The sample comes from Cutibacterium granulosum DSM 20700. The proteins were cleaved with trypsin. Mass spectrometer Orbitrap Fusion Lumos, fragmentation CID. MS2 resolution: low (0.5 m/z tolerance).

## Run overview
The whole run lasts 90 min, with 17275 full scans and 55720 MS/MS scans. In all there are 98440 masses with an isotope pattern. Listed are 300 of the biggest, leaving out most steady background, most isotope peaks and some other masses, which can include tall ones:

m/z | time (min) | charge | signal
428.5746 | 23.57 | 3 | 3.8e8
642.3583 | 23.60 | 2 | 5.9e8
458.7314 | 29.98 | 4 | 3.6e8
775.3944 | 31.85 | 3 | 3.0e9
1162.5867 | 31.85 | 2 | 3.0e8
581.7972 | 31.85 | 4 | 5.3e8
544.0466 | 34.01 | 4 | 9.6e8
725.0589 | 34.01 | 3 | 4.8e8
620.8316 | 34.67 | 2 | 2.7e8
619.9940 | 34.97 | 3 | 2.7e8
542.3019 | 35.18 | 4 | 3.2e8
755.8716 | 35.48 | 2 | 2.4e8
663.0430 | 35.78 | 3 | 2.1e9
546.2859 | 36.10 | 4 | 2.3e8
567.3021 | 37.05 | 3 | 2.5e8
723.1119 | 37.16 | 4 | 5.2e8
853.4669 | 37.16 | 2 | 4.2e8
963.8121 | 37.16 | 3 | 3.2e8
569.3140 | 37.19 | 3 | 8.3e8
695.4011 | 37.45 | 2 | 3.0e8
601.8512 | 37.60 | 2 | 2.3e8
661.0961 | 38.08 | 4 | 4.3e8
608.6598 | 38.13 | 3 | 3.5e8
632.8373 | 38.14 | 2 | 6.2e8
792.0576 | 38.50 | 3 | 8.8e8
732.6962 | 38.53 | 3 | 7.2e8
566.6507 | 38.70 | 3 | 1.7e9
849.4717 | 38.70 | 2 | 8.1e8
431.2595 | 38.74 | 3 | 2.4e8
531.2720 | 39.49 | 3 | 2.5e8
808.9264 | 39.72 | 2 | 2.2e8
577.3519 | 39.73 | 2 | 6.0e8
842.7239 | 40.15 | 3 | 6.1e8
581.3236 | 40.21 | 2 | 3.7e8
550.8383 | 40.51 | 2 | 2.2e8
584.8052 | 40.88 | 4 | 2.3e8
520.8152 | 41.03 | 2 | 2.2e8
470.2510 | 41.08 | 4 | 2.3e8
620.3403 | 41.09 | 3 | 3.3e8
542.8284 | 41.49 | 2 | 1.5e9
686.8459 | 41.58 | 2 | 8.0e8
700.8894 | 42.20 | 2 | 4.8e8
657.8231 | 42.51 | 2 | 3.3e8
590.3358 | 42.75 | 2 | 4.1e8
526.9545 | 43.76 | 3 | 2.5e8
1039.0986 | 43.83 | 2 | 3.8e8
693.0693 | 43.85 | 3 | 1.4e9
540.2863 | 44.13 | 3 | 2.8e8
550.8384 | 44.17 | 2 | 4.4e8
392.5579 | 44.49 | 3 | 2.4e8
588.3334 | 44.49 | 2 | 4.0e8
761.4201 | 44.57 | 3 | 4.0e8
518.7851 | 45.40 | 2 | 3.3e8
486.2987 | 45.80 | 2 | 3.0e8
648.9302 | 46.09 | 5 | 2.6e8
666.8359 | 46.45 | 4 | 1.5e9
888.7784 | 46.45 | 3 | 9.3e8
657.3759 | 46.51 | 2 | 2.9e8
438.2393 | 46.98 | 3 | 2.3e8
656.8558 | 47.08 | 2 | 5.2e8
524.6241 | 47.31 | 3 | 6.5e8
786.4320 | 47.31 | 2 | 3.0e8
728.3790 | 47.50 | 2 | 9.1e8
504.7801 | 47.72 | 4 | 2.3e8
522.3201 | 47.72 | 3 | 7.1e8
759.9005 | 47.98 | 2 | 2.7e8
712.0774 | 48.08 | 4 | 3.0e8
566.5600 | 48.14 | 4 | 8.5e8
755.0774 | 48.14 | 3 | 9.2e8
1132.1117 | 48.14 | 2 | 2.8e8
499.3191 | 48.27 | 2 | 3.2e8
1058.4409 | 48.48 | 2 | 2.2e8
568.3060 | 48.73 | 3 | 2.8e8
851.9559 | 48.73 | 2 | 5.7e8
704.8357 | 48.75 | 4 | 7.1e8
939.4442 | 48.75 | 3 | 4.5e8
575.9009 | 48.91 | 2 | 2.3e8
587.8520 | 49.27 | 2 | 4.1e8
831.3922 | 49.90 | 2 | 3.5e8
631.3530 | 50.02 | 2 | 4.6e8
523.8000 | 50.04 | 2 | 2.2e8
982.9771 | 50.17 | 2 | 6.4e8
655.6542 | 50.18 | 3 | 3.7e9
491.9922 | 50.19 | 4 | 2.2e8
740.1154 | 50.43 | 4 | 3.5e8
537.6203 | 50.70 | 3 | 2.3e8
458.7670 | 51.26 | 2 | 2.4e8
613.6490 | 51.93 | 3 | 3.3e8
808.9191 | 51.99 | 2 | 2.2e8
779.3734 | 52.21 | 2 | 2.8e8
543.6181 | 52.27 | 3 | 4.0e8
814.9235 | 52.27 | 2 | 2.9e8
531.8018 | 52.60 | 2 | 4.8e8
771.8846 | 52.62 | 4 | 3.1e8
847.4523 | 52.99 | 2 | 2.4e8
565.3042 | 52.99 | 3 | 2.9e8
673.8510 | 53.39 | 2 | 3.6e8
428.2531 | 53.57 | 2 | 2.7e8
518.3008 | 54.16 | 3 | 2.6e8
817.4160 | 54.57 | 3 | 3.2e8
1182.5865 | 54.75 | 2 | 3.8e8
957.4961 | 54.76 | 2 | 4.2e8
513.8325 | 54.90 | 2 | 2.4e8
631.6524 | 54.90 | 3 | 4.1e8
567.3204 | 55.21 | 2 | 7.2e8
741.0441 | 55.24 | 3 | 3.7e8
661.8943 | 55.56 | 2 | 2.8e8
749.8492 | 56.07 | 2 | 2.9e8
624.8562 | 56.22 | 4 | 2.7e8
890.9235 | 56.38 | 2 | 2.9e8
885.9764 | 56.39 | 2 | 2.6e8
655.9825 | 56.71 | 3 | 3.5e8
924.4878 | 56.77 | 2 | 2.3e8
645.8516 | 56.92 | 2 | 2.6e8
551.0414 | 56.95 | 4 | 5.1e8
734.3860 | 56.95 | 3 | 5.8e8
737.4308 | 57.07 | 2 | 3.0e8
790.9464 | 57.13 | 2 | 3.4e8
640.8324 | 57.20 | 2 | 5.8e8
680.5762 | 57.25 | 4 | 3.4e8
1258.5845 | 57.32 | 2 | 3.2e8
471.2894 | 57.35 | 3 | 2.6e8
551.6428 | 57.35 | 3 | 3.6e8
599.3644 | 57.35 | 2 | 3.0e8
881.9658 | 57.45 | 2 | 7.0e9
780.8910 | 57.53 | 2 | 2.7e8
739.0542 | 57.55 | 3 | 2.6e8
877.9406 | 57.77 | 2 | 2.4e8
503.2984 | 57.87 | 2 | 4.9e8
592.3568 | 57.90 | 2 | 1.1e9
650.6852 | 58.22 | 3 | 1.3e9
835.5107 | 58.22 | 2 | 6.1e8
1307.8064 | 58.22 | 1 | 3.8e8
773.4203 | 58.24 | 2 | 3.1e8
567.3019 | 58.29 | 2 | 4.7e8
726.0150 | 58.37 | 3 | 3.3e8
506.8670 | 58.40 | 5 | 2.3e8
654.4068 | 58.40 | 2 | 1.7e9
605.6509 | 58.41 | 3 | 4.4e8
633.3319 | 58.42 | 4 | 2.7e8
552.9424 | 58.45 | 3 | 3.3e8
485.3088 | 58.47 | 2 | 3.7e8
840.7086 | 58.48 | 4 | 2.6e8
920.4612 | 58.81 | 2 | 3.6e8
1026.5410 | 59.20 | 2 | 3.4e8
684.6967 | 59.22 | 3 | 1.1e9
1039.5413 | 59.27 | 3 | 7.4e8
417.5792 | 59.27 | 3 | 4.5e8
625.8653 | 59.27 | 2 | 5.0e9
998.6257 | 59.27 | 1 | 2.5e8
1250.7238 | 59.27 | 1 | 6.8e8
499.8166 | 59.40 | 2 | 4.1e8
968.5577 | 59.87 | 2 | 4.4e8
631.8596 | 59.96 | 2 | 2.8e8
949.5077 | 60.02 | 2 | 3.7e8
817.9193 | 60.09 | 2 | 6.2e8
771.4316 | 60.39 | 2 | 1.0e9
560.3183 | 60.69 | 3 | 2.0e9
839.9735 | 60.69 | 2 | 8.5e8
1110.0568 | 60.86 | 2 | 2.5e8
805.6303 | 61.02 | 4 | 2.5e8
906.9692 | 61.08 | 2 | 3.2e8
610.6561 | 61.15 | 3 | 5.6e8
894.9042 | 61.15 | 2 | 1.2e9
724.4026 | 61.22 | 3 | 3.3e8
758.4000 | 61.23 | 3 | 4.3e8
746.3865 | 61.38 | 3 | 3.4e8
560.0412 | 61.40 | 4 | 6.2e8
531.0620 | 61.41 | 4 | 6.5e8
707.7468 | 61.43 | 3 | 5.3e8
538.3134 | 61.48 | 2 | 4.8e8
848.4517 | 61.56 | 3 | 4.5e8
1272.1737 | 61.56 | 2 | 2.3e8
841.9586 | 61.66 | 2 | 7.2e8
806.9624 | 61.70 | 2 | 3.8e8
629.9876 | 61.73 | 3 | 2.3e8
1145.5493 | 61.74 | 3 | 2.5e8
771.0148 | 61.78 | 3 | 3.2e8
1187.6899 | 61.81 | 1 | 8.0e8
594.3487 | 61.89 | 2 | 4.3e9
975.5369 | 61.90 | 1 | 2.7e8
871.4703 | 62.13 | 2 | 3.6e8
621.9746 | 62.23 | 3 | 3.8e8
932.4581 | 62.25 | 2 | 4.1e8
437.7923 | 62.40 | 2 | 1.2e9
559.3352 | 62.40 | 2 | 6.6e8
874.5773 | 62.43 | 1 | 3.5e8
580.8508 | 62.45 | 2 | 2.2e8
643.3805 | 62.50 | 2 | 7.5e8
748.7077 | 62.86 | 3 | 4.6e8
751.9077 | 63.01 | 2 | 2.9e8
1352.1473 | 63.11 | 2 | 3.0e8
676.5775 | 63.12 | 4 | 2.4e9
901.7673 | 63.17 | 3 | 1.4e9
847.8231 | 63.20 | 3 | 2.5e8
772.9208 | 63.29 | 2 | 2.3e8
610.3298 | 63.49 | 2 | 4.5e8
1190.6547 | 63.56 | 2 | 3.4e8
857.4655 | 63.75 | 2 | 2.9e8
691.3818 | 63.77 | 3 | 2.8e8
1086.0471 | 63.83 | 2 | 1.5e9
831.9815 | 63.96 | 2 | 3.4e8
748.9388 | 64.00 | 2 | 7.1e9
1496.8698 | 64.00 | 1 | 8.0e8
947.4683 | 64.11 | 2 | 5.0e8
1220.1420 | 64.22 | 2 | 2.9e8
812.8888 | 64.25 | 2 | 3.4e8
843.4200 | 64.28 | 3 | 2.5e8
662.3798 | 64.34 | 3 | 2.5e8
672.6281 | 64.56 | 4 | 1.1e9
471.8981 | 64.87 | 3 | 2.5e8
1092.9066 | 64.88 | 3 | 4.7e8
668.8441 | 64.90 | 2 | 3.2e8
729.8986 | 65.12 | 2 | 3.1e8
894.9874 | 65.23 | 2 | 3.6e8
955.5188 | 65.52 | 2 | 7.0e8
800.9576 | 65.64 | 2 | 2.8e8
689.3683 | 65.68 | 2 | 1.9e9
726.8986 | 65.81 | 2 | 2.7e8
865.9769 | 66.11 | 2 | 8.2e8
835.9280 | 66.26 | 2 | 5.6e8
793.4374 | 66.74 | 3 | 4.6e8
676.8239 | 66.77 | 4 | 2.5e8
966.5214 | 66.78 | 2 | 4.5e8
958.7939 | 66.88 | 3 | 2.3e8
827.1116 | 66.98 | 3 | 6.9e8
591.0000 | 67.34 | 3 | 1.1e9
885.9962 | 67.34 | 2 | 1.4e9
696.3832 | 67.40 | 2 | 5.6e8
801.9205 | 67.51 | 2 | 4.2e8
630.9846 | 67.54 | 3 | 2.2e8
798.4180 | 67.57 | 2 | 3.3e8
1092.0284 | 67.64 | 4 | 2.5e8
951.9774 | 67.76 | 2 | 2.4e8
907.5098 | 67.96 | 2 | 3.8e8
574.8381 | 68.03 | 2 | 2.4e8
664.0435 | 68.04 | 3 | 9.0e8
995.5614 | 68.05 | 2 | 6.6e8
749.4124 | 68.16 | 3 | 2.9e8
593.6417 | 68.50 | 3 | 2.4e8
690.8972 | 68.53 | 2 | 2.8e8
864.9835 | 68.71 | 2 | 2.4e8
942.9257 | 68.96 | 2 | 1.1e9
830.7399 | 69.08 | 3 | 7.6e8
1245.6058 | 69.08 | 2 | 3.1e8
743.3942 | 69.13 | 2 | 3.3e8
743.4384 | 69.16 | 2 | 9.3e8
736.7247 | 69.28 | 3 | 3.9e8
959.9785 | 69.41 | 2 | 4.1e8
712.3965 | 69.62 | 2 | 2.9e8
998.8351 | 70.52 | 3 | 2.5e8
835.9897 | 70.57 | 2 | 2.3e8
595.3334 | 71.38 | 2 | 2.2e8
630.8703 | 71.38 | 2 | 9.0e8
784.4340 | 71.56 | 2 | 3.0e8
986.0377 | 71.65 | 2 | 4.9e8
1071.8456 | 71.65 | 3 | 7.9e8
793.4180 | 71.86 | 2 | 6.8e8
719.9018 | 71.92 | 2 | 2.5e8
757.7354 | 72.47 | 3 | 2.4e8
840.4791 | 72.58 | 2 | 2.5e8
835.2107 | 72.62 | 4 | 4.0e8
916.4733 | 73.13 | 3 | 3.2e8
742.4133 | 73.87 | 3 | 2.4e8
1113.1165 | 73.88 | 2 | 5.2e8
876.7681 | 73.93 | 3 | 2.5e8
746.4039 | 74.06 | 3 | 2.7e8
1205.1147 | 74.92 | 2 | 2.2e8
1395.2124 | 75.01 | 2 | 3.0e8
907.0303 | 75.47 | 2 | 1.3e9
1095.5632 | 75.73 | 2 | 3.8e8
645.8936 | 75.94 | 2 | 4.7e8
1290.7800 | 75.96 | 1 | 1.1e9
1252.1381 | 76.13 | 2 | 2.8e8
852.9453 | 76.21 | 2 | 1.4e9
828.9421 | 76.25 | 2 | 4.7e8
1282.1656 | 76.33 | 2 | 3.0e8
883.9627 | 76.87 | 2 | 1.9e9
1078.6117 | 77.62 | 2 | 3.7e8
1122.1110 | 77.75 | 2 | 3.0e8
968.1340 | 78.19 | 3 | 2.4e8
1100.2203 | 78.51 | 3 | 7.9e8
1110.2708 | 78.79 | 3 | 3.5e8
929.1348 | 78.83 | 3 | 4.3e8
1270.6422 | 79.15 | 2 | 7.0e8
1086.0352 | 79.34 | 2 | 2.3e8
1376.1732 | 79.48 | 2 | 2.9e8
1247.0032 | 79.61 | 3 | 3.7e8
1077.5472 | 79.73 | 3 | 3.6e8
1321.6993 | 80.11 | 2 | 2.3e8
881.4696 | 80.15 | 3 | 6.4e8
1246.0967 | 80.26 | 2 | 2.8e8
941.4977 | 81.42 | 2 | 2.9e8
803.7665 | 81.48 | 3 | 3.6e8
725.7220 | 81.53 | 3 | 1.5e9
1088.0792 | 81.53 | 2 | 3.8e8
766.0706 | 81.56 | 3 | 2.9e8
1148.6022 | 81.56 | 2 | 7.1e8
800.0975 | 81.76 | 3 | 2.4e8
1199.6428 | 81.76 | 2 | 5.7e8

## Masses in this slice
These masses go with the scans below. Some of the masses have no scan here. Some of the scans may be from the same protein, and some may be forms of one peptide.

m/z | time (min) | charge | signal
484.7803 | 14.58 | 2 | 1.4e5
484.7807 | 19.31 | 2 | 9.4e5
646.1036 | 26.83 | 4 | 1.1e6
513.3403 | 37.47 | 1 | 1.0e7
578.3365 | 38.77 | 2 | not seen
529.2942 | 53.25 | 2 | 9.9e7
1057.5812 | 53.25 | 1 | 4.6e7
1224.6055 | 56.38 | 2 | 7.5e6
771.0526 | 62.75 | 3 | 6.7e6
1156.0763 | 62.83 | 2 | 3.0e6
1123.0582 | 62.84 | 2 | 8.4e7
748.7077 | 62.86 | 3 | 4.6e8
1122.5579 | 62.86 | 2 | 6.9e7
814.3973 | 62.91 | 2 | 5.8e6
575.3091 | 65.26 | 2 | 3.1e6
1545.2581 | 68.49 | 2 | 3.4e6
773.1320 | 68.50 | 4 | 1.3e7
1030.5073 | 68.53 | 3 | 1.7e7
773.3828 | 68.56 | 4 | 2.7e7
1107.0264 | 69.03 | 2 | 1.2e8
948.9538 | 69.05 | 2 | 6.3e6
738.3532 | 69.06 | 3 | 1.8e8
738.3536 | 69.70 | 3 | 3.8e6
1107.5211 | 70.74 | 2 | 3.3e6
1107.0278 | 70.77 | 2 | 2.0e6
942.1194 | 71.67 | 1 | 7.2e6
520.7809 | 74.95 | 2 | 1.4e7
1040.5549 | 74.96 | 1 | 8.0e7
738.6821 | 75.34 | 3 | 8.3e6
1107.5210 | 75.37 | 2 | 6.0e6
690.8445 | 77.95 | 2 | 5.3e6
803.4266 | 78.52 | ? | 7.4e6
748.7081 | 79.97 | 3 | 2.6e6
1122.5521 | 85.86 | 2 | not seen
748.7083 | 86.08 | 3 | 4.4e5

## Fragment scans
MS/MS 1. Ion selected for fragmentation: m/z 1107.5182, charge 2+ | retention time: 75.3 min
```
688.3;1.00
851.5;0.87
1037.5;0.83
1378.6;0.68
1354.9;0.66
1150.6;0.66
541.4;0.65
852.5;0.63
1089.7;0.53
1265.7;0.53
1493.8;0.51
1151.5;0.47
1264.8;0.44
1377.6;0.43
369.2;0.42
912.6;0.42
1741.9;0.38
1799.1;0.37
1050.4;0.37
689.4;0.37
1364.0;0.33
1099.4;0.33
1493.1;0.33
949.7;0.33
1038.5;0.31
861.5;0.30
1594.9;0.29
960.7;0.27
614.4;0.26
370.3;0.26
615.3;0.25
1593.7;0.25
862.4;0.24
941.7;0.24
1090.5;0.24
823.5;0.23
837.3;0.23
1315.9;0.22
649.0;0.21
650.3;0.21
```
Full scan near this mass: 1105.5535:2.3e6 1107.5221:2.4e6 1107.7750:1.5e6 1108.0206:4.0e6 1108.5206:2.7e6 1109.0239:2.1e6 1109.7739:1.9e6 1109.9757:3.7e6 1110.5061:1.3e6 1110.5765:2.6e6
Peak annotations:
369.2 → y3
541.4 → y5
688.3 → y6
851.5 → y7
1037.5 → y8
1150.6 → y9
1265.7 → y10
1378.6 → y11
1493.8 → y12
1594.9 → y13
1741.9 → y14
1799.1 → y15
1050.4 → y18 2+
1364.0 → b12
949.7 → b9 or y16 2+
689.4 → y6 13C
1038.5 → y8 13C
1151.5 → y9 13C
Call: NTTVGFTDLN[Deamidated]LWYFGDHGR [tentative]; or N[Deamidated]TTVGFTDLNLWYFGDHGR [doubtful]
Localization is not certain.

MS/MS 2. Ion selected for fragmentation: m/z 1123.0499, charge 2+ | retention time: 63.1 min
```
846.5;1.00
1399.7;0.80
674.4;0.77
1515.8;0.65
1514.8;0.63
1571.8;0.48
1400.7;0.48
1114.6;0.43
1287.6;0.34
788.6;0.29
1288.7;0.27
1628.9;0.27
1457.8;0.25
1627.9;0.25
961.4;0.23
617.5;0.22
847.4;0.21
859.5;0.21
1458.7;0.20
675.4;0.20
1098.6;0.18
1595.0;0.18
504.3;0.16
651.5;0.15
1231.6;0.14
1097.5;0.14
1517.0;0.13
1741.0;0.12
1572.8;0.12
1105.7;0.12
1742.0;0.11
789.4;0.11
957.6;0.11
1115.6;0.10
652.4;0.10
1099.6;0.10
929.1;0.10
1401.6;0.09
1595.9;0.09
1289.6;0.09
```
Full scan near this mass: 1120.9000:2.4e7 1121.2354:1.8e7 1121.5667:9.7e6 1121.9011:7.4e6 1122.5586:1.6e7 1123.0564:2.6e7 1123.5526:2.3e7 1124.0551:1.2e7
Peak annotations:
504.3 → y4
651.5 → y5
788.6 → y6
859.5 → y7
1231.6 → y10
1458.7 → y13
1515.8 → y14
1628.9 → y15
929.1 → y17 2+
617.5 → b6
957.6 → b10
1457.8 → b15
1595.0 → b16
1742.0 → b17
1098.6 → y9-H2O
1517.0 → y14 13C
1595.9 → b16 13C
Call: IGFAEVIGGLGDQQ[Deamidated]AHFEAER [tentative]; or IGFAEVIGGLGDQ[Deamidated]QAHFEAER [tentative]
Localization is not certain.

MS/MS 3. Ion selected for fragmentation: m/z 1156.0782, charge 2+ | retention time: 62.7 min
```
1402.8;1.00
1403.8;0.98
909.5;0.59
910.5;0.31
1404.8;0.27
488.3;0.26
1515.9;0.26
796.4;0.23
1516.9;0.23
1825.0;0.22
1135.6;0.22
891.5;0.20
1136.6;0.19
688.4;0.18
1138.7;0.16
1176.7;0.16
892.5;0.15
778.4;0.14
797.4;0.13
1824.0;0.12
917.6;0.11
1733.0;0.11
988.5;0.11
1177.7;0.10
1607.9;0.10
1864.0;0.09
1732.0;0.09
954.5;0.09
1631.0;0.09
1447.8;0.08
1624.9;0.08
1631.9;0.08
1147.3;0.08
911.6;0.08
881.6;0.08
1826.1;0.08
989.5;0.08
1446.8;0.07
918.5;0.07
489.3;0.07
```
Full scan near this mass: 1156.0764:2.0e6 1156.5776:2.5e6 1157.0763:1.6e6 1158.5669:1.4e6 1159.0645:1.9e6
Peak annotations:
488.3 → y4
688.4 → y6
917.6 → y9
1135.6 → y11
1402.8 → y14
1515.9 → y15
1631.0 → y16
1732.0 → y17
796.4 → b7
909.5 → b8
1176.7 → b11
1824.0 → b18
778.4 → b7-H2O
891.5 → b8-H2O
881.6 → a8
988.5 → y10 or b9-H2O
1147.3 → precursor-H2O 2+
489.3 → y4 13C
797.4 → b7 13C
910.5 → b8 13C
918.5 → y9 13C
1136.6 → y11 13C
1177.7 → b11 13C
1403.8 → y14 13C
1516.9 → y15 13C
1631.9 → y16 13C
1733.0 → y17 13C
Call: PHTLMTDIPGIFAGGDTVPSER [fairly confident]

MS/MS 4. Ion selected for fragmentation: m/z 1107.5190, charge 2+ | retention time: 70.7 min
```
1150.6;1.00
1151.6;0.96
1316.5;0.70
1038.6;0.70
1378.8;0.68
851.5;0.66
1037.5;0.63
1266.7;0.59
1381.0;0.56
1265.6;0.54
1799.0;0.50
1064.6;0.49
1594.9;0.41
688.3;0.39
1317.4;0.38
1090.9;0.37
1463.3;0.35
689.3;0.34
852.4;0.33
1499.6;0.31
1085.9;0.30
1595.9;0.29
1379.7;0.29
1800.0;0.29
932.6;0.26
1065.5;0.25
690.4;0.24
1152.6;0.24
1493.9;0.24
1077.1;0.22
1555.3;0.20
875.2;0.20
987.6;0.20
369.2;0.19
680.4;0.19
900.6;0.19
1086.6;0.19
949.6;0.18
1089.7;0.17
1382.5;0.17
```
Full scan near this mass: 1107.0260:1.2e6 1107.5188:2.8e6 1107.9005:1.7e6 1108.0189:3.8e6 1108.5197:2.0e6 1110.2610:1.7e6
Peak annotations:
369.2 → y3
688.3 → y6
851.5 → y7
1037.5 → y8
1150.6 → y9
1265.6 → y10
1378.8 → y11
1493.9 → y12
1594.9 → y13
1799.0 → y15
949.6 → b9
1064.6 → b10
932.6 → b9-NH3
852.4 → y7 13C
1065.5 → b10 13C
1379.7 → y11 13C
1595.9 → y13 13C
1800.0 → y15 13C
Call: NTTVGFTDLN[Deamidated]LWYFGDHGR [confident]

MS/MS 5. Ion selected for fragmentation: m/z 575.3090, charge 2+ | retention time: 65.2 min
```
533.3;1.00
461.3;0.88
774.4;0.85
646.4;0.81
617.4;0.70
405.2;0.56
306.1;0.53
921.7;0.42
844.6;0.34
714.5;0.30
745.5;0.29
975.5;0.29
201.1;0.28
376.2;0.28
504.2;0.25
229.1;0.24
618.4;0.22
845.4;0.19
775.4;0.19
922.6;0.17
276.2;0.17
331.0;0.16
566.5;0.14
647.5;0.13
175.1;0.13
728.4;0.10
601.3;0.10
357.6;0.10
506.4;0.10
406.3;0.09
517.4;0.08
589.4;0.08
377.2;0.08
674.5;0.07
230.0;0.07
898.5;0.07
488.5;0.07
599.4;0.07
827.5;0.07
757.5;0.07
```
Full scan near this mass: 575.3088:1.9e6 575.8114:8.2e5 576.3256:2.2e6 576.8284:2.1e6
Peak annotations:
175.1 → y1
306.1 → y2
405.2 → y3
533.3 → y4
646.4 → y5
774.4 → y6
921.7 → y7
461.3 → y7 2+
229.1 → b2
376.2 → b3
504.2 → b4
617.4 → b5
745.5 → b6
844.6 → b7
975.5 → b8
757.5 → y6-NH3
599.4 → b5-H2O
728.4 → b6-NH3
827.5 → b7-NH3
201.1 → a2
589.4 → a5
566.5 → precursor-H2O 2+
377.2 → b3 13C
406.3 → y3 13C
618.4 → b5 13C
647.5 → y5 13C
775.4 → y6 13C
845.4 → b7 13C
922.6 → y7 13C
Call: DLFQLQVMR [confident]

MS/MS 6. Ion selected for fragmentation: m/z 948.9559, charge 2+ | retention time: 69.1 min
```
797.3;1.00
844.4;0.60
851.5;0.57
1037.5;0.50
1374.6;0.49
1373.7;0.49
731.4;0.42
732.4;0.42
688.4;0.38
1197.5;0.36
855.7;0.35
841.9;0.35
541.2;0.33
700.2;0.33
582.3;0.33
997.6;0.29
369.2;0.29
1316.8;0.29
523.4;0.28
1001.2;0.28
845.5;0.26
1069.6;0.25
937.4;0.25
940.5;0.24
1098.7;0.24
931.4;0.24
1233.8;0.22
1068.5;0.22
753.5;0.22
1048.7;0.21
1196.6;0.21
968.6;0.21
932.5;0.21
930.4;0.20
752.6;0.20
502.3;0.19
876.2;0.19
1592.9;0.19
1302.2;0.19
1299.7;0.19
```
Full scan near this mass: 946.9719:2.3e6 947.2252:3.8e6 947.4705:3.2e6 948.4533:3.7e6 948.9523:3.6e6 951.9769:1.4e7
Against scan 4, this peptide measures about 317.13 Da lighter. Recurring here: that scan's y3, y6, y7 and y8.
Peak annotations:
369.2 → y3
541.2 → y5
688.4 → y6
851.5 → y7
1037.5 → y8
797.3 → y13 2+
502.3 → b5-H2O
Call: VGFTDLNLWYFGDHGR [fairly confident]

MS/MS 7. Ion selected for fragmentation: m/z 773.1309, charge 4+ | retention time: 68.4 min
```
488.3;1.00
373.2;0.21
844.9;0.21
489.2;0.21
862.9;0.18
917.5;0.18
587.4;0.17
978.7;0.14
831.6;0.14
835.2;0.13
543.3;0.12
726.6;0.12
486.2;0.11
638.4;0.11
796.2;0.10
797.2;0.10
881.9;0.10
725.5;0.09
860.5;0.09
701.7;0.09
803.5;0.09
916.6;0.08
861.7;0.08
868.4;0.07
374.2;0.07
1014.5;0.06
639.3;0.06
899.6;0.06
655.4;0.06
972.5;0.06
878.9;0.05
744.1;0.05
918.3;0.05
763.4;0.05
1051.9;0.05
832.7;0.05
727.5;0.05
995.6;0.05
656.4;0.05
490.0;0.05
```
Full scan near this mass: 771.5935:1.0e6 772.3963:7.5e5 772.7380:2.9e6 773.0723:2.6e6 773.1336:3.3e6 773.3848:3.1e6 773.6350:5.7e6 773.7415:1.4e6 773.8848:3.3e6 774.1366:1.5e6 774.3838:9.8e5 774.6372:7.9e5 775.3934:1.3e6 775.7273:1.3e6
Peak annotations:
488.3 → y4
587.4 → y5
803.5 → y7
860.5 → y8
917.5 → y9
373.2 → y3-H2O
899.6 → y9-H2O
995.6 → b9-H2O
701.7 → b19 3+ or y14 2+
374.2 → y3-H2O 13C
489.2 → y4 13C
Call: HDVVDVNPHTLMTDIPGIFAGGDTVPSER [fairly confident]

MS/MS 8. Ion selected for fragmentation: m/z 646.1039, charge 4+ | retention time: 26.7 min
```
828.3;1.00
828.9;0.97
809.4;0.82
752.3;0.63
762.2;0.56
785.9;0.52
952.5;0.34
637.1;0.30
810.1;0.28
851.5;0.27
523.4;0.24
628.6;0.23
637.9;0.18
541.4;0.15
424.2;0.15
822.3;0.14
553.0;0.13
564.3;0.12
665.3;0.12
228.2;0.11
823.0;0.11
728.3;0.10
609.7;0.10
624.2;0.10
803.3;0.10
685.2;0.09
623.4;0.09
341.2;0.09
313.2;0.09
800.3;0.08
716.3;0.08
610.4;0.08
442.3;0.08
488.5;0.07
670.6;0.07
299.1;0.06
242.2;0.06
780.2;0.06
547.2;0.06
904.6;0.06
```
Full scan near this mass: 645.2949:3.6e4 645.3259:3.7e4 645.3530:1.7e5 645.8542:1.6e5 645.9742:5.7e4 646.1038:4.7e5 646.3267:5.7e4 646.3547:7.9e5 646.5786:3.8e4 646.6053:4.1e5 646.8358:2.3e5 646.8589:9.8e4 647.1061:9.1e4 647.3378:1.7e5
Peak annotations: -
Call: not identified

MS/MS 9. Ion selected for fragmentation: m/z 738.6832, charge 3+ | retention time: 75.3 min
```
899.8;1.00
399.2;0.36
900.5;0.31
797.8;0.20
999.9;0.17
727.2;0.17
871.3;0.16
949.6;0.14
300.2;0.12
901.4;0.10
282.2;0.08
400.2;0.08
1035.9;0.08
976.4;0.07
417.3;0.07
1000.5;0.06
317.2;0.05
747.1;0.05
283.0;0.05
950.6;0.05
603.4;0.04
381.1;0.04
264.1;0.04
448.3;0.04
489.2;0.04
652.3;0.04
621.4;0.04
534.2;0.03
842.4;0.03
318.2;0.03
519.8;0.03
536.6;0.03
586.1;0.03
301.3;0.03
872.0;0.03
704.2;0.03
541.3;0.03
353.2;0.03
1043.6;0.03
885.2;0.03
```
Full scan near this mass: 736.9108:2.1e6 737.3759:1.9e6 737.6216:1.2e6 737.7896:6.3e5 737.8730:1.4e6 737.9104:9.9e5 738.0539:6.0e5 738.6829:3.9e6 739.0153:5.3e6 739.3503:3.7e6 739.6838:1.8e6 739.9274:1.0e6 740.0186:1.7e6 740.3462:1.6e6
Peak annotations:
541.3 → y5
747.1 → y12 2+
797.8 → y13 2+
871.3 → y14 2+
899.8 → y15 2+
999.9 → y17 2+
417.3 → b4
621.4 → b6
300.2 → b3-H2O
399.2 → b4-H2O
603.4 → b6-H2O
Call: N[Deamidated]TTVGFTDLNLWYFGDHGR [doubtful]

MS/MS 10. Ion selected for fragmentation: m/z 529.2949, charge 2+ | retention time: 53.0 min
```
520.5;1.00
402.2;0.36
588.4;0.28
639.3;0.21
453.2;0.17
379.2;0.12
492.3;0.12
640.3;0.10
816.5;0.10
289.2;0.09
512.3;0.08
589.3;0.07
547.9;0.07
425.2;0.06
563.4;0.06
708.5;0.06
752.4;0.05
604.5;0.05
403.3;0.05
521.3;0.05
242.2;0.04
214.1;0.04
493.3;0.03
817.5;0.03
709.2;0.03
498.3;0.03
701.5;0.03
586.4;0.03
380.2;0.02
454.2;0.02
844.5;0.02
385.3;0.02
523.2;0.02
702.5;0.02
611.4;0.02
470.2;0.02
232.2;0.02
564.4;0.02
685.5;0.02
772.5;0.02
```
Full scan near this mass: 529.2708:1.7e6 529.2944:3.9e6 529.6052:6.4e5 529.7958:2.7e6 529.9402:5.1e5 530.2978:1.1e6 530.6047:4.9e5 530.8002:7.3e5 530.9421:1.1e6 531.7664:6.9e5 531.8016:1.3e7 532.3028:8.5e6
Peak annotations:
289.2 → y2
402.2 → y3
588.4 → y4
701.5 → y5
816.5 → y6
242.2 → b2
470.2 → b4
385.3 → y3-NH3
453.2 → b4-NH3
639.3 → b5-NH3
752.4 → b6-NH3
214.1 → a2
520.5 → precursor-H2O 2+
403.3 → y3 13C
454.2 → b4-NH3 13C
589.3 → y4 13C
640.3 → b5-NH3 13C
817.5 → y6 13C
Call: QIDLWLNR [confident]

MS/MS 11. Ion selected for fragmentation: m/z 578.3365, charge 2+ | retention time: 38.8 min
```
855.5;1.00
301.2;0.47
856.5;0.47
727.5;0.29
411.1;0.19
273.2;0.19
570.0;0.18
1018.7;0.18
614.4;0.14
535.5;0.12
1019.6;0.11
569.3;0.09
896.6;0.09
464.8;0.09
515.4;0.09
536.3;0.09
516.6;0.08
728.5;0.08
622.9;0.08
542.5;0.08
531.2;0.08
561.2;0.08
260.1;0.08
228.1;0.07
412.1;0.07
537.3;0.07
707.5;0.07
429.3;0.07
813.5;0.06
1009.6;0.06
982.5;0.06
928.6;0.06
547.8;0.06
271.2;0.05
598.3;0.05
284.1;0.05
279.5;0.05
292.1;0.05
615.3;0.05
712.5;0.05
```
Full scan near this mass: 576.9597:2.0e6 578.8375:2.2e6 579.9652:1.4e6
Peak annotations:
515.4 → y4
614.4 → y5
727.5 → y6
855.5 → y7
1018.7 → y8
301.2 → b2
429.3 → b3
271.2 → y2-NH3
284.1 → b2-NH3
411.1 → b3-H2O
273.2 → a2
569.3 → precursor-H2O 2+
615.3 → y5 13C
728.5 → y6 13C
856.5 → y7 13C
1019.6 → y8 13C
Call: HYQIVNILR [confident]

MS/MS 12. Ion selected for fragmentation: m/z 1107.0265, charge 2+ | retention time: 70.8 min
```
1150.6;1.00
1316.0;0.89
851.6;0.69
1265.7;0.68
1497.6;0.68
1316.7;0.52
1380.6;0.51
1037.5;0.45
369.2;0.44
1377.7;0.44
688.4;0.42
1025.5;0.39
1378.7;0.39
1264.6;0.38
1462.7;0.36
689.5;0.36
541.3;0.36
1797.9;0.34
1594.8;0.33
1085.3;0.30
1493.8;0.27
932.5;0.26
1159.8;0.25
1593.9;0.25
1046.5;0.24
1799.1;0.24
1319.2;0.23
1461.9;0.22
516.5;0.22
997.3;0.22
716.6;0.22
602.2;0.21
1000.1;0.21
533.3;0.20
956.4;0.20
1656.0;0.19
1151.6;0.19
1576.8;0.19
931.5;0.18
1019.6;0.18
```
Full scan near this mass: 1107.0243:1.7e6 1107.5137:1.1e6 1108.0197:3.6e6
Relative to scan 4, the neutral mass is about 0.99 Da lighter. Recurring here: scan 4's y3, y6, y7, y8 and y9.
Peak annotations:
369.2 → y3
541.3 → y5
688.4 → y6
851.6 → y7
1037.5 → y8
1150.6 → y9
1264.6 → y10
1377.7 → y11
1593.9 → y13
1797.9 → y15
1576.8 → y13-NH3
602.2 → b6-H2O
931.5 → b9-H2O
932.5 → b9-NH3
1046.5 → b10-NH3
1656.0 → b14-NH3
1151.6 → y9 13C
1378.7 → y11 13C
1799.1 → y15 13C
Call: NTTVGFTDLNLWYFGDHGR [confident]

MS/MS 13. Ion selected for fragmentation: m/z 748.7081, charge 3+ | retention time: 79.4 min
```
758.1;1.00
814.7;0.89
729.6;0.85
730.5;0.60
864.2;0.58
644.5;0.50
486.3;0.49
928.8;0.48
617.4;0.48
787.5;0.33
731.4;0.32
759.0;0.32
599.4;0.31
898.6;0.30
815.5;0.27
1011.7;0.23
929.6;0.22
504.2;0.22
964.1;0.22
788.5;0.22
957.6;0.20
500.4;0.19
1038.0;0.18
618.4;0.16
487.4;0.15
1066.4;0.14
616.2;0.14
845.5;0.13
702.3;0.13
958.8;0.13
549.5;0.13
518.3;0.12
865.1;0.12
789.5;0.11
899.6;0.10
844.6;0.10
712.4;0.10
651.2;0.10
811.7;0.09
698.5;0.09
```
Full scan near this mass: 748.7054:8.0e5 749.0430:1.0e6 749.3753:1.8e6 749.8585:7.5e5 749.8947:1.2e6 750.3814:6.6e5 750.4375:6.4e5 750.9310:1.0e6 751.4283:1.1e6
Peak annotations:
504.2 → y4
651.2 → y5
644.5 → y11 2+
729.6 → y13 2+
758.1 → y14 2+
814.7 → y15 2+
864.2 → y16 2+
928.8 → y17 2+
964.1 → y18 2+
1038.0 → y19 2+
518.3 → b5
617.4 → b6
787.5 → b8
844.6 → b9
957.6 → b10
712.4 → b7-H2O
618.4 → b6 13C
Call: IGFAEVIGGLGDQQAHFEAER [confident]

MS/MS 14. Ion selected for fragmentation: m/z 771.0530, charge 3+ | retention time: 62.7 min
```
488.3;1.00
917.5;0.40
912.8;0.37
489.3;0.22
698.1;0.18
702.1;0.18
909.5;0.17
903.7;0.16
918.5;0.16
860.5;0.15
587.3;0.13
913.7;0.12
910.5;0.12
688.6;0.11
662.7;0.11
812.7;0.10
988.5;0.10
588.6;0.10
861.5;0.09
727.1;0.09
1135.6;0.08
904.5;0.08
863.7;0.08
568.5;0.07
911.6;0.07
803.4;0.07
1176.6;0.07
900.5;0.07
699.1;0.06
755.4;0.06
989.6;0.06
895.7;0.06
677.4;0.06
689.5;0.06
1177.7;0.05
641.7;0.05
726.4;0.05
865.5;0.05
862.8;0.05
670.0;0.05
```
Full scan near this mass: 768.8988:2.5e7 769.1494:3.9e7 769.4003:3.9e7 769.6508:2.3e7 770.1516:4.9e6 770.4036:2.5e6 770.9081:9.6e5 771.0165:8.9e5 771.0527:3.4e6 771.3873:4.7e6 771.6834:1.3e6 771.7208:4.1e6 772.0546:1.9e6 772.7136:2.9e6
Same neutral mass as scan 3, at another charge and at about the same time. Shared peaks include that scan's b8, b11, y4, y9 and y11.
Peak annotations:
488.3 → y4
587.3 → y5
803.4 → y7
860.5 → y8
917.5 → y9
988.5 → y10
1135.6 → y11
568.5 → y11 2+
702.1 → y14 2+
909.5 → b8
1176.6 → b11
662.7 → b12 2+
698.1 → b13 2+
726.4 → b14 2+
812.7 → b16 2+
912.8 → b18 2+
900.5 → y9-NH3
903.7 → b18-H2O 2+
489.3 → y4 13C
861.5 → y8 13C
910.5 → b8 13C
918.5 → y9 13C
989.6 → y10 13C
1177.7 → b11 13C
Call: PHTLMTDIPGIFAGGDTVPSER [fairly confident]

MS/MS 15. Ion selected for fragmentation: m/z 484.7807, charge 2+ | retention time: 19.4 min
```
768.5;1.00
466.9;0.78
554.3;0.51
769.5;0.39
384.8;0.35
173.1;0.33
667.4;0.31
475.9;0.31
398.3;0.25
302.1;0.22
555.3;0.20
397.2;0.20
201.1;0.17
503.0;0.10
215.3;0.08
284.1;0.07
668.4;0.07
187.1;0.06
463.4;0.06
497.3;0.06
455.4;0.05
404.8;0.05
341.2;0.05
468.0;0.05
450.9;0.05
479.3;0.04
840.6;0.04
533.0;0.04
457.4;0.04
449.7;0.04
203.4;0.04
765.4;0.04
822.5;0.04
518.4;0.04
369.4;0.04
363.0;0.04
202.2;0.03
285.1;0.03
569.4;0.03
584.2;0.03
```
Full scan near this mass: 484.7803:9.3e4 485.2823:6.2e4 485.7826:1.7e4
Peak annotations:
341.2 → y3
398.3 → y4
497.3 → y5
554.3 → y6
667.4 → y7
768.5 → y8
384.8 → y8 2+
201.1 → b2
302.1 → b3
765.4 → b8
822.5 → b9
187.1 → y2-NH3
479.3 → y5-H2O
397.2 → b4-H2O
173.1 → a2
475.9 → precursor-H2O 2+
555.3 → y6 13C
668.4 → y7 13C
769.5 → y8 13C
Call: TVTIGVGHGK [confident]

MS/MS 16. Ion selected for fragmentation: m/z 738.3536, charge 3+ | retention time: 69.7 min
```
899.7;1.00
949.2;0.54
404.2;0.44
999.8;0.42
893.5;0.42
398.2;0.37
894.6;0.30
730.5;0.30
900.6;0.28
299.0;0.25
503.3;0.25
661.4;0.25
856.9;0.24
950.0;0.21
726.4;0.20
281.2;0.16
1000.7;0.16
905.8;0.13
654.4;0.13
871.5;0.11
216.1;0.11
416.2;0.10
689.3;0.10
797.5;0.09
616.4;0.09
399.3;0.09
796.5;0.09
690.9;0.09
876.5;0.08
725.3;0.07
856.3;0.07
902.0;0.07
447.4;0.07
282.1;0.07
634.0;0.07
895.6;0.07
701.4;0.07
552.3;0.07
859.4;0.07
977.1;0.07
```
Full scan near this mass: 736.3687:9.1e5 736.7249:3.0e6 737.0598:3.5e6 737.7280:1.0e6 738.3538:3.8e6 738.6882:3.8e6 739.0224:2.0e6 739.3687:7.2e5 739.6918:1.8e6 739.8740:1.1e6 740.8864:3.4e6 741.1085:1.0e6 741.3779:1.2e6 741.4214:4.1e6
Peak annotations:
689.3 → y11 2+
797.5 → y13 2+
899.7 → y15 2+
949.2 → y16 2+
999.8 → y17 2+
216.1 → b2
416.2 → b4
299.0 → b3-H2O
398.2 → b4-H2O
856.3 → b15-H2O 2+
399.3 → b4-H2O 13C
Call: NTTVGFTDLNLWYFGDHGR [fairly confident]

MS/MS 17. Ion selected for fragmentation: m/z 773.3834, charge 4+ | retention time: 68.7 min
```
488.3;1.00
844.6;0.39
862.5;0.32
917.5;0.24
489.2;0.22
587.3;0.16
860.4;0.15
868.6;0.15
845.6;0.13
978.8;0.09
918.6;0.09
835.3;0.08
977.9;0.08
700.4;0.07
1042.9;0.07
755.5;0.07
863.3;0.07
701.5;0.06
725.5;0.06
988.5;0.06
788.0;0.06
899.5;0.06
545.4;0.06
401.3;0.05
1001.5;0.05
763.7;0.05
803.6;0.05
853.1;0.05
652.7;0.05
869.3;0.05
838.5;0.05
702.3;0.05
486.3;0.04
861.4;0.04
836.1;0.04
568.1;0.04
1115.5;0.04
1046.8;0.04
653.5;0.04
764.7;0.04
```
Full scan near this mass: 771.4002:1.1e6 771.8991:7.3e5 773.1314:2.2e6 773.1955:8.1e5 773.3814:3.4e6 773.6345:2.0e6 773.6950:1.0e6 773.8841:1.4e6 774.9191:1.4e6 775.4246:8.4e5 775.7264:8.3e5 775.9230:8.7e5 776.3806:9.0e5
Peak annotations:
488.3 → y4
587.3 → y5
860.4 → y8
917.5 → y9
788.0 → b14 2+
844.6 → b15 2+
1115.5 → b21 2+
868.6 → b25 3+
899.5 → y9-H2O
835.3 → b24 3+ or b15-H2O 2+
489.2 → y4 13C
861.4 → y8 13C
918.6 → y9 13C
Call: HDVVDVNPHTLMTDIPGIFAGGDTVPSER selected as M+1 [fairly confident]

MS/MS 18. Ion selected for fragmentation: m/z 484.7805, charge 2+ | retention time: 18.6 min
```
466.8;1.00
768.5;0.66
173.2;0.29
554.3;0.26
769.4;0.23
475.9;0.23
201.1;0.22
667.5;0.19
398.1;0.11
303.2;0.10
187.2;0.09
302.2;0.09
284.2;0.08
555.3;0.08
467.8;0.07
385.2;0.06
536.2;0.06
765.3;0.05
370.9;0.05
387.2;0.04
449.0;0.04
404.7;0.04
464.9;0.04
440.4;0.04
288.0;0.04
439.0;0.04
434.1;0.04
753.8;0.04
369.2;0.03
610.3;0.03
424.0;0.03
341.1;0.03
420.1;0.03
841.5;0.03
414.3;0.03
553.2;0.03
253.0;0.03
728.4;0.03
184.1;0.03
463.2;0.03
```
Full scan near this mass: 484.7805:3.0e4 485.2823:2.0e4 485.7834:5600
The same precursor as scan 15. Recurring here: that scan's b2, b3, y3, y4, y6, y7 and y8.
Peak annotations:
341.1 → y3
398.1 → y4
554.3 → y6
667.5 → y7
768.5 → y8
201.1 → b2
302.2 → b3
187.2 → y2-NH3
184.1 → b2-NH3
284.2 → b3-H2O
173.2 → a2
387.2 → a4
475.9 → precursor-H2O 2+
555.3 → y6 13C
769.4 → y8 13C
Call: TVTIGVGHGK [confident]

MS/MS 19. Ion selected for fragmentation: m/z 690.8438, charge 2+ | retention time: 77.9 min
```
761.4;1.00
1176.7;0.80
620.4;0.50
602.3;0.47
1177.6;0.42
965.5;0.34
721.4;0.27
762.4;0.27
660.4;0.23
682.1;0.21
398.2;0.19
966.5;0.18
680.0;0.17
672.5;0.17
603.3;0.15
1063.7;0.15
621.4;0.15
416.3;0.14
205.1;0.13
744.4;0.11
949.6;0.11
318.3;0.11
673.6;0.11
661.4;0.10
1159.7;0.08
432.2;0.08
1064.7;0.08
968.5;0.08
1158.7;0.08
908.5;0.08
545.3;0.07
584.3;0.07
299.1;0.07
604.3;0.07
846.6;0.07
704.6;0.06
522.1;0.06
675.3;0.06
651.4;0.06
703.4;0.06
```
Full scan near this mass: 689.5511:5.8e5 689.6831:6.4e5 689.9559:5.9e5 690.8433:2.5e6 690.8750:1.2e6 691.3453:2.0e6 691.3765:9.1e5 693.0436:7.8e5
Relative to scan 12, this peptide measures about 832.37 Da lighter. Shifted by that mass: scan 12's y8 to 205.1 (y1 here), y9 to 318.3 (y2 here), y10 to 432.2 (y3 here), y11 to 545.3 (y4 here), y13 to 761.4 (y6 here).
Peak annotations:
205.1 → y1
318.3 → y2
432.2 → y3
545.3 → y4
660.4 → y5
761.4 → y6
908.5 → y7
965.5 → y8
416.3 → b4
620.4 → b6
721.4 → b7
949.6 → b9
1063.7 → b10
1176.7 → b11
744.4 → y6-NH3
299.1 → b3-H2O
398.2 → b4-H2O
602.3 → b6-H2O
703.4 → b7-H2O
704.6 → b7-NH3
1158.7 → b11-H2O
1159.7 → b11-NH3
682.1 → precursor-H2O 2+
621.4 → b6 13C
661.4 → y5 13C
762.4 → y6 13C
966.5 → y8 13C
1177.6 → b11 13C
Call: NTTVGFTDLNLW [confident]

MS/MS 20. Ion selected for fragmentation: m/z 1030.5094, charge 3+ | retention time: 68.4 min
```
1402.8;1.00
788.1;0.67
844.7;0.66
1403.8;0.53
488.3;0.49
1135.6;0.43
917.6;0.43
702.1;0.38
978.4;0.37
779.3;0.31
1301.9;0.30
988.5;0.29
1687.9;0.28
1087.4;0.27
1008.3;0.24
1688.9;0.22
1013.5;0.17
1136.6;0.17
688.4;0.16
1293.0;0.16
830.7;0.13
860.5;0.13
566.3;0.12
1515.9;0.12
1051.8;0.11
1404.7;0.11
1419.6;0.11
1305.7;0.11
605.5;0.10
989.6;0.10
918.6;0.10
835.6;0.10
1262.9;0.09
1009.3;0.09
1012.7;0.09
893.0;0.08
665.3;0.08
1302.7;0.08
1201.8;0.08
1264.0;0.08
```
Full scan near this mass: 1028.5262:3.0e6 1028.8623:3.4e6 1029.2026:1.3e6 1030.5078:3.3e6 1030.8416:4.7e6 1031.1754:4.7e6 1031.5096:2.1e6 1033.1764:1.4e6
The same neutral mass as scan 7, at another charge and at about the same time. Shared peaks include that scan's y4, y8 and y9.
Peak annotations:
488.3 → y4
688.4 → y6
860.5 → y8
917.6 → y9
988.5 → y10
1135.6 → y11
1305.7 → y13
1402.8 → y14
702.1 → y14 2+
1515.9 → y15
1262.9 → y24 2+
1419.6 → y27 2+
566.3 → b5
665.3 → b6
1013.5 → b9
788.1 → b14 2+
1687.9 → b15
844.7 → b15 2+
893.0 → b16 2+
978.4 → b18 2+
1051.8 → b19 2+
1087.4 → b20 2+
1201.8 → b23 2+
1301.9 → b25 2+
605.5 → b11-H2O 2+
835.6 → b15-H2O 2+
1293.0 → b25-H2O 2+
918.6 → y9 13C
989.6 → y10 13C
1136.6 → y11 13C
1403.8 → y14 13C
1688.9 → b15 13C
Call: HDVVDVNPHTLMTDIPGIFAGGDTVPSER [confident]

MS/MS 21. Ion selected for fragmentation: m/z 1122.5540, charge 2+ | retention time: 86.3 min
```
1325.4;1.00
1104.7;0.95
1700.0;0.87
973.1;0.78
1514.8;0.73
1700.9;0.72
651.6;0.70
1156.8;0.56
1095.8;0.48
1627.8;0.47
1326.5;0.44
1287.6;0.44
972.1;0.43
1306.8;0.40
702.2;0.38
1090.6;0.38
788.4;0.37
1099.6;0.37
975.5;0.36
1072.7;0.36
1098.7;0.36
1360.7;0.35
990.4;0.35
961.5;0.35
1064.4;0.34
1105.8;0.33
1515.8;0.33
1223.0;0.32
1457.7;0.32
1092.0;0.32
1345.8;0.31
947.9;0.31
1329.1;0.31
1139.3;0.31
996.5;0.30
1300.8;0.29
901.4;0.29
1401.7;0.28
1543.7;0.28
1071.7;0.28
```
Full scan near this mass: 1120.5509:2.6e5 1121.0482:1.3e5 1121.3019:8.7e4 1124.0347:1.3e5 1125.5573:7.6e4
Peak annotations:
788.4 → y6
1287.6 → y11
1457.7 → y13
1514.8 → y14
1627.8 → y15
1515.8 → y14 13C
Call: IGFAEVIGGLGDQQAHFEAER [fairly confident]

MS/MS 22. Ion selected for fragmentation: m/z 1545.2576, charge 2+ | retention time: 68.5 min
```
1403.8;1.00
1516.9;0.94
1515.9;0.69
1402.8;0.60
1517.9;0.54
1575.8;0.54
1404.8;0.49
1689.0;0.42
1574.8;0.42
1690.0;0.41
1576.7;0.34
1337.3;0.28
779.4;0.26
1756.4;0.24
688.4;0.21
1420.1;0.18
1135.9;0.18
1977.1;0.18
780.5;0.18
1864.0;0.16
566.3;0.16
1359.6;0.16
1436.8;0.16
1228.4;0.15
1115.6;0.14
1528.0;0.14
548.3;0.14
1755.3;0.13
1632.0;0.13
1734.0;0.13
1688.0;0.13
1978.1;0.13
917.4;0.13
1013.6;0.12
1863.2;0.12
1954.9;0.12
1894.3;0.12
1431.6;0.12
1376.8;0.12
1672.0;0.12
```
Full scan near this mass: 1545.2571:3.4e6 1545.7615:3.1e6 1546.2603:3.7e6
The same neutral mass as scan 20, in a different charge state and at about the same time. Recurring here: that scan's b5, b9, y6, y9, y14 and y15.
Peak annotations:
688.4 → y6
917.4 → y9
1402.8 → y14
1515.9 → y15
566.3 → b5
779.4 → b7
1013.6 → b9
1574.8 → b14
1954.9 → b18
1115.6 → b21 2+
548.3 → b5-H2O
Call: HDVVDVNPHTLMTDIPGIFAGGDTVPSER [fairly confident]

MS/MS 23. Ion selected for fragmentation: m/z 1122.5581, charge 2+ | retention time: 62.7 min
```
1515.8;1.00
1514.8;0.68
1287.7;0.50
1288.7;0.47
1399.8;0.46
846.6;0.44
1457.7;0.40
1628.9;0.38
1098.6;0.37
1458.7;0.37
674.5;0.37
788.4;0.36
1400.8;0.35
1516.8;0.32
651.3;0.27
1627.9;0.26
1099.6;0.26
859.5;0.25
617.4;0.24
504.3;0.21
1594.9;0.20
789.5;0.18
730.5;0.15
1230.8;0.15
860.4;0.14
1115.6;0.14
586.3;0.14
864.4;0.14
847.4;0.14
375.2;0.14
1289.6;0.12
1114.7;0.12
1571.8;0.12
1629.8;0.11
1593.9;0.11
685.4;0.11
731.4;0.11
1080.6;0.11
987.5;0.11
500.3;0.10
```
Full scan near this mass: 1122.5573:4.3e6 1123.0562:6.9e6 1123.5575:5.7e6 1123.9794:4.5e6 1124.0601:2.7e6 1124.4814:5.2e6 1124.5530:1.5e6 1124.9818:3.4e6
Same neutral mass as scan 13, in a different charge state, but 17 min earlier. Shared peaks include that scan's b6, y4 and y5.
Peak annotations:
375.2 → y3
504.3 → y4
651.3 → y5
788.4 → y6
859.5 → y7
987.5 → y8
1115.6 → y9
1230.8 → y10
1287.7 → y11
1457.7 → y13
1514.8 → y14
1627.9 → y15
617.4 → b6
730.5 → b7
1593.9 → b16
1098.6 → y9-NH3
500.3 → b5-H2O
789.5 → y6 13C
860.4 → y7 13C
1099.6 → y9-NH3 13C
1288.7 → y11 13C
1458.7 → y13 13C
Call: IGFAEVIGGLGDQQAHFEAER [confident]

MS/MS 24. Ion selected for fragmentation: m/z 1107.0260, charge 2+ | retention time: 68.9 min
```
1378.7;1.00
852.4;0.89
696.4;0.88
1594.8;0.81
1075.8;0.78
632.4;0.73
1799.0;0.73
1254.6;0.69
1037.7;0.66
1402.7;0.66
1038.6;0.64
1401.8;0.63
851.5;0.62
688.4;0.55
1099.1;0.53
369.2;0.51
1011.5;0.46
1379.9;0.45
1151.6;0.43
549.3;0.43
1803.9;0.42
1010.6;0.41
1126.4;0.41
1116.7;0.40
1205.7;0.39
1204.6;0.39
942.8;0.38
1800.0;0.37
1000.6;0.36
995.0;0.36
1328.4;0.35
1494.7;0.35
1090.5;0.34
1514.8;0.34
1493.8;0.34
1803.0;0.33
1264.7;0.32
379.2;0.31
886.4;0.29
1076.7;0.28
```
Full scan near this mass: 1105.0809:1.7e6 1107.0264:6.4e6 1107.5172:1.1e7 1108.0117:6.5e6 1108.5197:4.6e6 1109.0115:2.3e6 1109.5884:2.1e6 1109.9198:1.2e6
The same precursor as scan 12, but 2 min earlier. The peaks in common include scan 12's y3, y6, y7, y8 and y10.
Peak annotations:
369.2 → y3
688.4 → y6
851.5 → y7
1037.7 → y8
1264.7 → y10
Call: NTTVGFTDLNLWYFGDHGR [fairly confident]

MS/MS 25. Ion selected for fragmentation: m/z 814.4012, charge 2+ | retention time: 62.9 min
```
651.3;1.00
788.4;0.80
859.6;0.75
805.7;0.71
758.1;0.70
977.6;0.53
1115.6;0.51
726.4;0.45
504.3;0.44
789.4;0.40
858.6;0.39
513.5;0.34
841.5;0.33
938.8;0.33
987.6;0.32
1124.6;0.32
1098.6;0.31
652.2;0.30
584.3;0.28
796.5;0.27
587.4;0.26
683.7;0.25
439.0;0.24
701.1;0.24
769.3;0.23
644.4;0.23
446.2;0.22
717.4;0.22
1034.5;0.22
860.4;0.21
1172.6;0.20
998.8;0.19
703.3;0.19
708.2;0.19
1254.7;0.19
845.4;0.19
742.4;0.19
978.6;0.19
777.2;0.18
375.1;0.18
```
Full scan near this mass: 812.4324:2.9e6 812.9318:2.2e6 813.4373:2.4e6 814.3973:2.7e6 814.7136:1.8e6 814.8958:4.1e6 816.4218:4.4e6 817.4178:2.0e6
Compared with scan 23, the neutral mass is about 616.31 Da lighter. Shared peaks include scan 23's y3, y4, y5, y6, y7, y8 and y9. Moved by the same mass: that scan's b16 to 977.6 (b10 here).
Peak annotations:
375.1 → y3
504.3 → y4
651.3 → y5
788.4 → y6
859.6 → y7
987.6 → y8
1115.6 → y9
644.4 → y11 2+
701.1 → y12 2+
758.1 → y14 2+
513.5 → b6
769.3 → b8
977.6 → b10
1124.6 → b11
805.7 → precursor-H2O 2+
652.2 → y5 13C
789.4 → y6 13C
860.4 → y7 13C
978.6 → b10 13C
Call: IGGLGDQQAHFEAER [confident]

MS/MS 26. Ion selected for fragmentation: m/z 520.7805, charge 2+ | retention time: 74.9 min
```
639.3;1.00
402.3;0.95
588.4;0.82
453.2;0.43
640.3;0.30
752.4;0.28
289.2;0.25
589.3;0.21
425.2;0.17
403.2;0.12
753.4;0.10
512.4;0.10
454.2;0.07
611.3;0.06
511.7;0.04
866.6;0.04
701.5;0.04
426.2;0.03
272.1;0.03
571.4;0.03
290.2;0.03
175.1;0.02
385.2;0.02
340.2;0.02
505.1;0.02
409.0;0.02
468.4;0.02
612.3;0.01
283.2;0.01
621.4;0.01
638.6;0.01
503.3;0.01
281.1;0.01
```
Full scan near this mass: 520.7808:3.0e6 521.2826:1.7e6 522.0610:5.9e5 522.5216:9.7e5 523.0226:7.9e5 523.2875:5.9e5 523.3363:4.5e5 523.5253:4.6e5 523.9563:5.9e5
Relative to scan 10, the neutral mass is about 17.03 Da lighter. Recurring here: that scan's y2, y3, y4 and y5. Moved by the same mass: that scan's b4 to 453.2.
Peak annotations:
175.1 → y1
289.2 → y2
402.3 → y3
588.4 → y4
701.5 → y5
340.2 → b3
453.2 → b4
639.3 → b5
752.4 → b6
866.6 → b7
272.1 → y2-NH3
385.2 → y3-NH3
571.4 → y4-NH3
425.2 → a4
611.3 → a5
511.7 → precursor-H2O 2+
403.2 → y3 13C
454.2 → b4 13C
589.3 → y4 13C
640.3 → b5 13C
753.4 → b6 13C
Call: [Gln->pyro-Glu]-QIDLWLNR [confident]

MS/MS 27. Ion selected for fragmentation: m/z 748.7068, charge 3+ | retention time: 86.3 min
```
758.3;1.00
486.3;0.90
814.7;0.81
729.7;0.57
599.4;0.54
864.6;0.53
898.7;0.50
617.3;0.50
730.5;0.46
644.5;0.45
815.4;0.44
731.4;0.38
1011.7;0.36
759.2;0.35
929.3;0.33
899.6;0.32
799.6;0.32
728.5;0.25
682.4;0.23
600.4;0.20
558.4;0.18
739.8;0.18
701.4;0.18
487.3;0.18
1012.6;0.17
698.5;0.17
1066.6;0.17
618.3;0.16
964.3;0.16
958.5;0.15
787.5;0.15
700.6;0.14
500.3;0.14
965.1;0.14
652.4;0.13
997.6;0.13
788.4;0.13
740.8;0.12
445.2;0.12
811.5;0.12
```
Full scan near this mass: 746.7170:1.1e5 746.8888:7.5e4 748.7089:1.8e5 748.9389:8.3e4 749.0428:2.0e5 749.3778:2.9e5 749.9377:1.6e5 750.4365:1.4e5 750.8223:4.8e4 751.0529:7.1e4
Same precursor as scan 13, but 7 min later. Recurring here: that scan's b6, b8, y11 2+, y13 2+, y14 2+, y15 2+ and y18 2+.
Peak annotations:
558.4 → y9 2+
644.5 → y11 2+
700.6 → y12 2+
729.7 → y13 2+
758.3 → y14 2+
814.7 → y15 2+
964.3 → y18 2+
617.3 → b6
787.5 → b8
500.3 → b5-H2O
618.3 → b6 13C
Call: IGFAEVIGGLGDQQAHFEAER [fairly confident]

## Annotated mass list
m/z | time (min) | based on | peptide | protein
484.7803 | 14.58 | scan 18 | TVTIGVGHGK | dihydrouracil dehydrogenase (NAD(+)) (U1GK06)
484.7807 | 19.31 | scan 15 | TVTIGVGHGK | dihydrouracil dehydrogenase (NAD(+)) (U1GK06)
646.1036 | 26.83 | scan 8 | no label | -
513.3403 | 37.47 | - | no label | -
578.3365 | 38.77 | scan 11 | HYQIVNILR | argR
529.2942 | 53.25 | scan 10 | QIDLWLNR | dihydrouracil dehydrogenase (NAD(+)) (U1GK06)
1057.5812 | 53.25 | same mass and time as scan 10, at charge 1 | QIDLWLNR | dihydrouracil dehydrogenase (NAD(+)) (U1GK06)
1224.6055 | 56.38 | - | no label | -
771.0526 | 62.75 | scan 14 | PHTLMTDIPGIFAGGDTVPSER | dihydrouracil dehydrogenase (NAD(+)) (U1GK06)
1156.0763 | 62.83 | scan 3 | PHTLMTDIPGIFAGGDTVPSER | dihydrouracil dehydrogenase (NAD(+)) (U1GK06)
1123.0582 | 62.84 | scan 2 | IGFAEVIGGLGDQQ[Deamidated]AHFEAER (site uncertain) | dihydrouracil dehydrogenase (NAD(+)) (U1GK06)
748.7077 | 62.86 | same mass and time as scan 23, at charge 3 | IGFAEVIGGLGDQQAHFEAER | dihydrouracil dehydrogenase (NAD(+)) (U1GK06)
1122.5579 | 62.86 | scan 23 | IGFAEVIGGLGDQQAHFEAER | dihydrouracil dehydrogenase (NAD(+)) (U1GK06)
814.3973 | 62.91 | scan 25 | IGGLGDQQAHFEAER | dihydrouracil dehydrogenase (NAD(+)) (U1GK06)
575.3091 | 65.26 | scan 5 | DLFQLQVMR | argR
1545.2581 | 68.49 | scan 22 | HDVVDVNPHTLMTDIPGIFAGGDTVPSER | dihydrouracil dehydrogenase (NAD(+)) (U1GK06)
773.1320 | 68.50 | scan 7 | HDVVDVNPHTLMTDIPGIFAGGDTVPSER | dihydrouracil dehydrogenase (NAD(+)) (U1GK06)
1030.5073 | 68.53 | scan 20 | HDVVDVNPHTLMTDIPGIFAGGDTVPSER | dihydrouracil dehydrogenase (NAD(+)) (U1GK06)
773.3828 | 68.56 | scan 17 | HDVVDVNPHTLMTDIPGIFAGGDTVPSER selected as M+1 | dihydrouracil dehydrogenase (NAD(+)) (U1GK06)
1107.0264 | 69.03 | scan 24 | NTTVGFTDLNLWYFGDHGR | dihydrouracil dehydrogenase (NAD(+)) (U1GK06)
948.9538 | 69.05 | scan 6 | VGFTDLNLWYFGDHGR | dihydrouracil dehydrogenase (NAD(+)) (U1GK06)
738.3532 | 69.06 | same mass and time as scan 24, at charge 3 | NTTVGFTDLNLWYFGDHGR | dihydrouracil dehydrogenase (NAD(+)) (U1GK06)
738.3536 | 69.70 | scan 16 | NTTVGFTDLNLWYFGDHGR | dihydrouracil dehydrogenase (NAD(+)) (U1GK06)
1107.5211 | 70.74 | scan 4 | NTTVGFTDLN[Deamidated]LWYFGDHGR | dihydrouracil dehydrogenase (NAD(+)) (U1GK06)
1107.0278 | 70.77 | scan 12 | NTTVGFTDLNLWYFGDHGR | dihydrouracil dehydrogenase (NAD(+)) (U1GK06)
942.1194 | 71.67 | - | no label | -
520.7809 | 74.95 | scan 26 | [Gln->pyro-Glu]-QIDLWLNR | dihydrouracil dehydrogenase (NAD(+)) (U1GK06)
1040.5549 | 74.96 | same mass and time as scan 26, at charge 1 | [Gln->pyro-Glu]-QIDLWLNR | dihydrouracil dehydrogenase (NAD(+)) (U1GK06)
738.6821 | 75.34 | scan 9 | N[Deamidated]TTVGFTDLNLWYFGDHGR (only a guess) | dihydrouracil dehydrogenase (NAD(+)) (U1GK06), if the peptide is right
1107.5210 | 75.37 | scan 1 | NTTVGFTDLN[Deamidated]LWYFGDHGR (only a guess) | dihydrouracil dehydrogenase (NAD(+)) (U1GK06), if the peptide is right
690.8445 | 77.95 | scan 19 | NTTVGFTDLNLW | dihydrouracil dehydrogenase (NAD(+)) (U1GK06)
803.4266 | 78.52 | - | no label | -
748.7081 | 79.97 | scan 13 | IGFAEVIGGLGDQQAHFEAER | dihydrouracil dehydrogenase (NAD(+)) (U1GK06)
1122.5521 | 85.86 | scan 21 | IGFAEVIGGLGDQQAHFEAER | dihydrouracil dehydrogenase (NAD(+)) (U1GK06)
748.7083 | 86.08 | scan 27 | IGFAEVIGGLGDQQAHFEAER | dihydrouracil dehydrogenase (NAD(+)) (U1GK06)

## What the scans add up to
- Scans 2, 3, 4, 6, 7, 10, 12, 13, 14, 15, 16, 17, 18, 19, 20, 21, 22, 23, 24, 25, 26 and 27: 9 peptides of dihydrouracil dehydrogenase (NAD(+)) (H641_03827, U1GK06). These scans cover residues 388-426, 431-438, 447-465 and 477-497 of its 594 residues. Scans 1 and 9 may belong here too.
- Scans 5 and 11: 2 peptides of Arginine repressor (argR, U1FG44). These scans cover residues 10-18 and 47-55 of its 168 residues.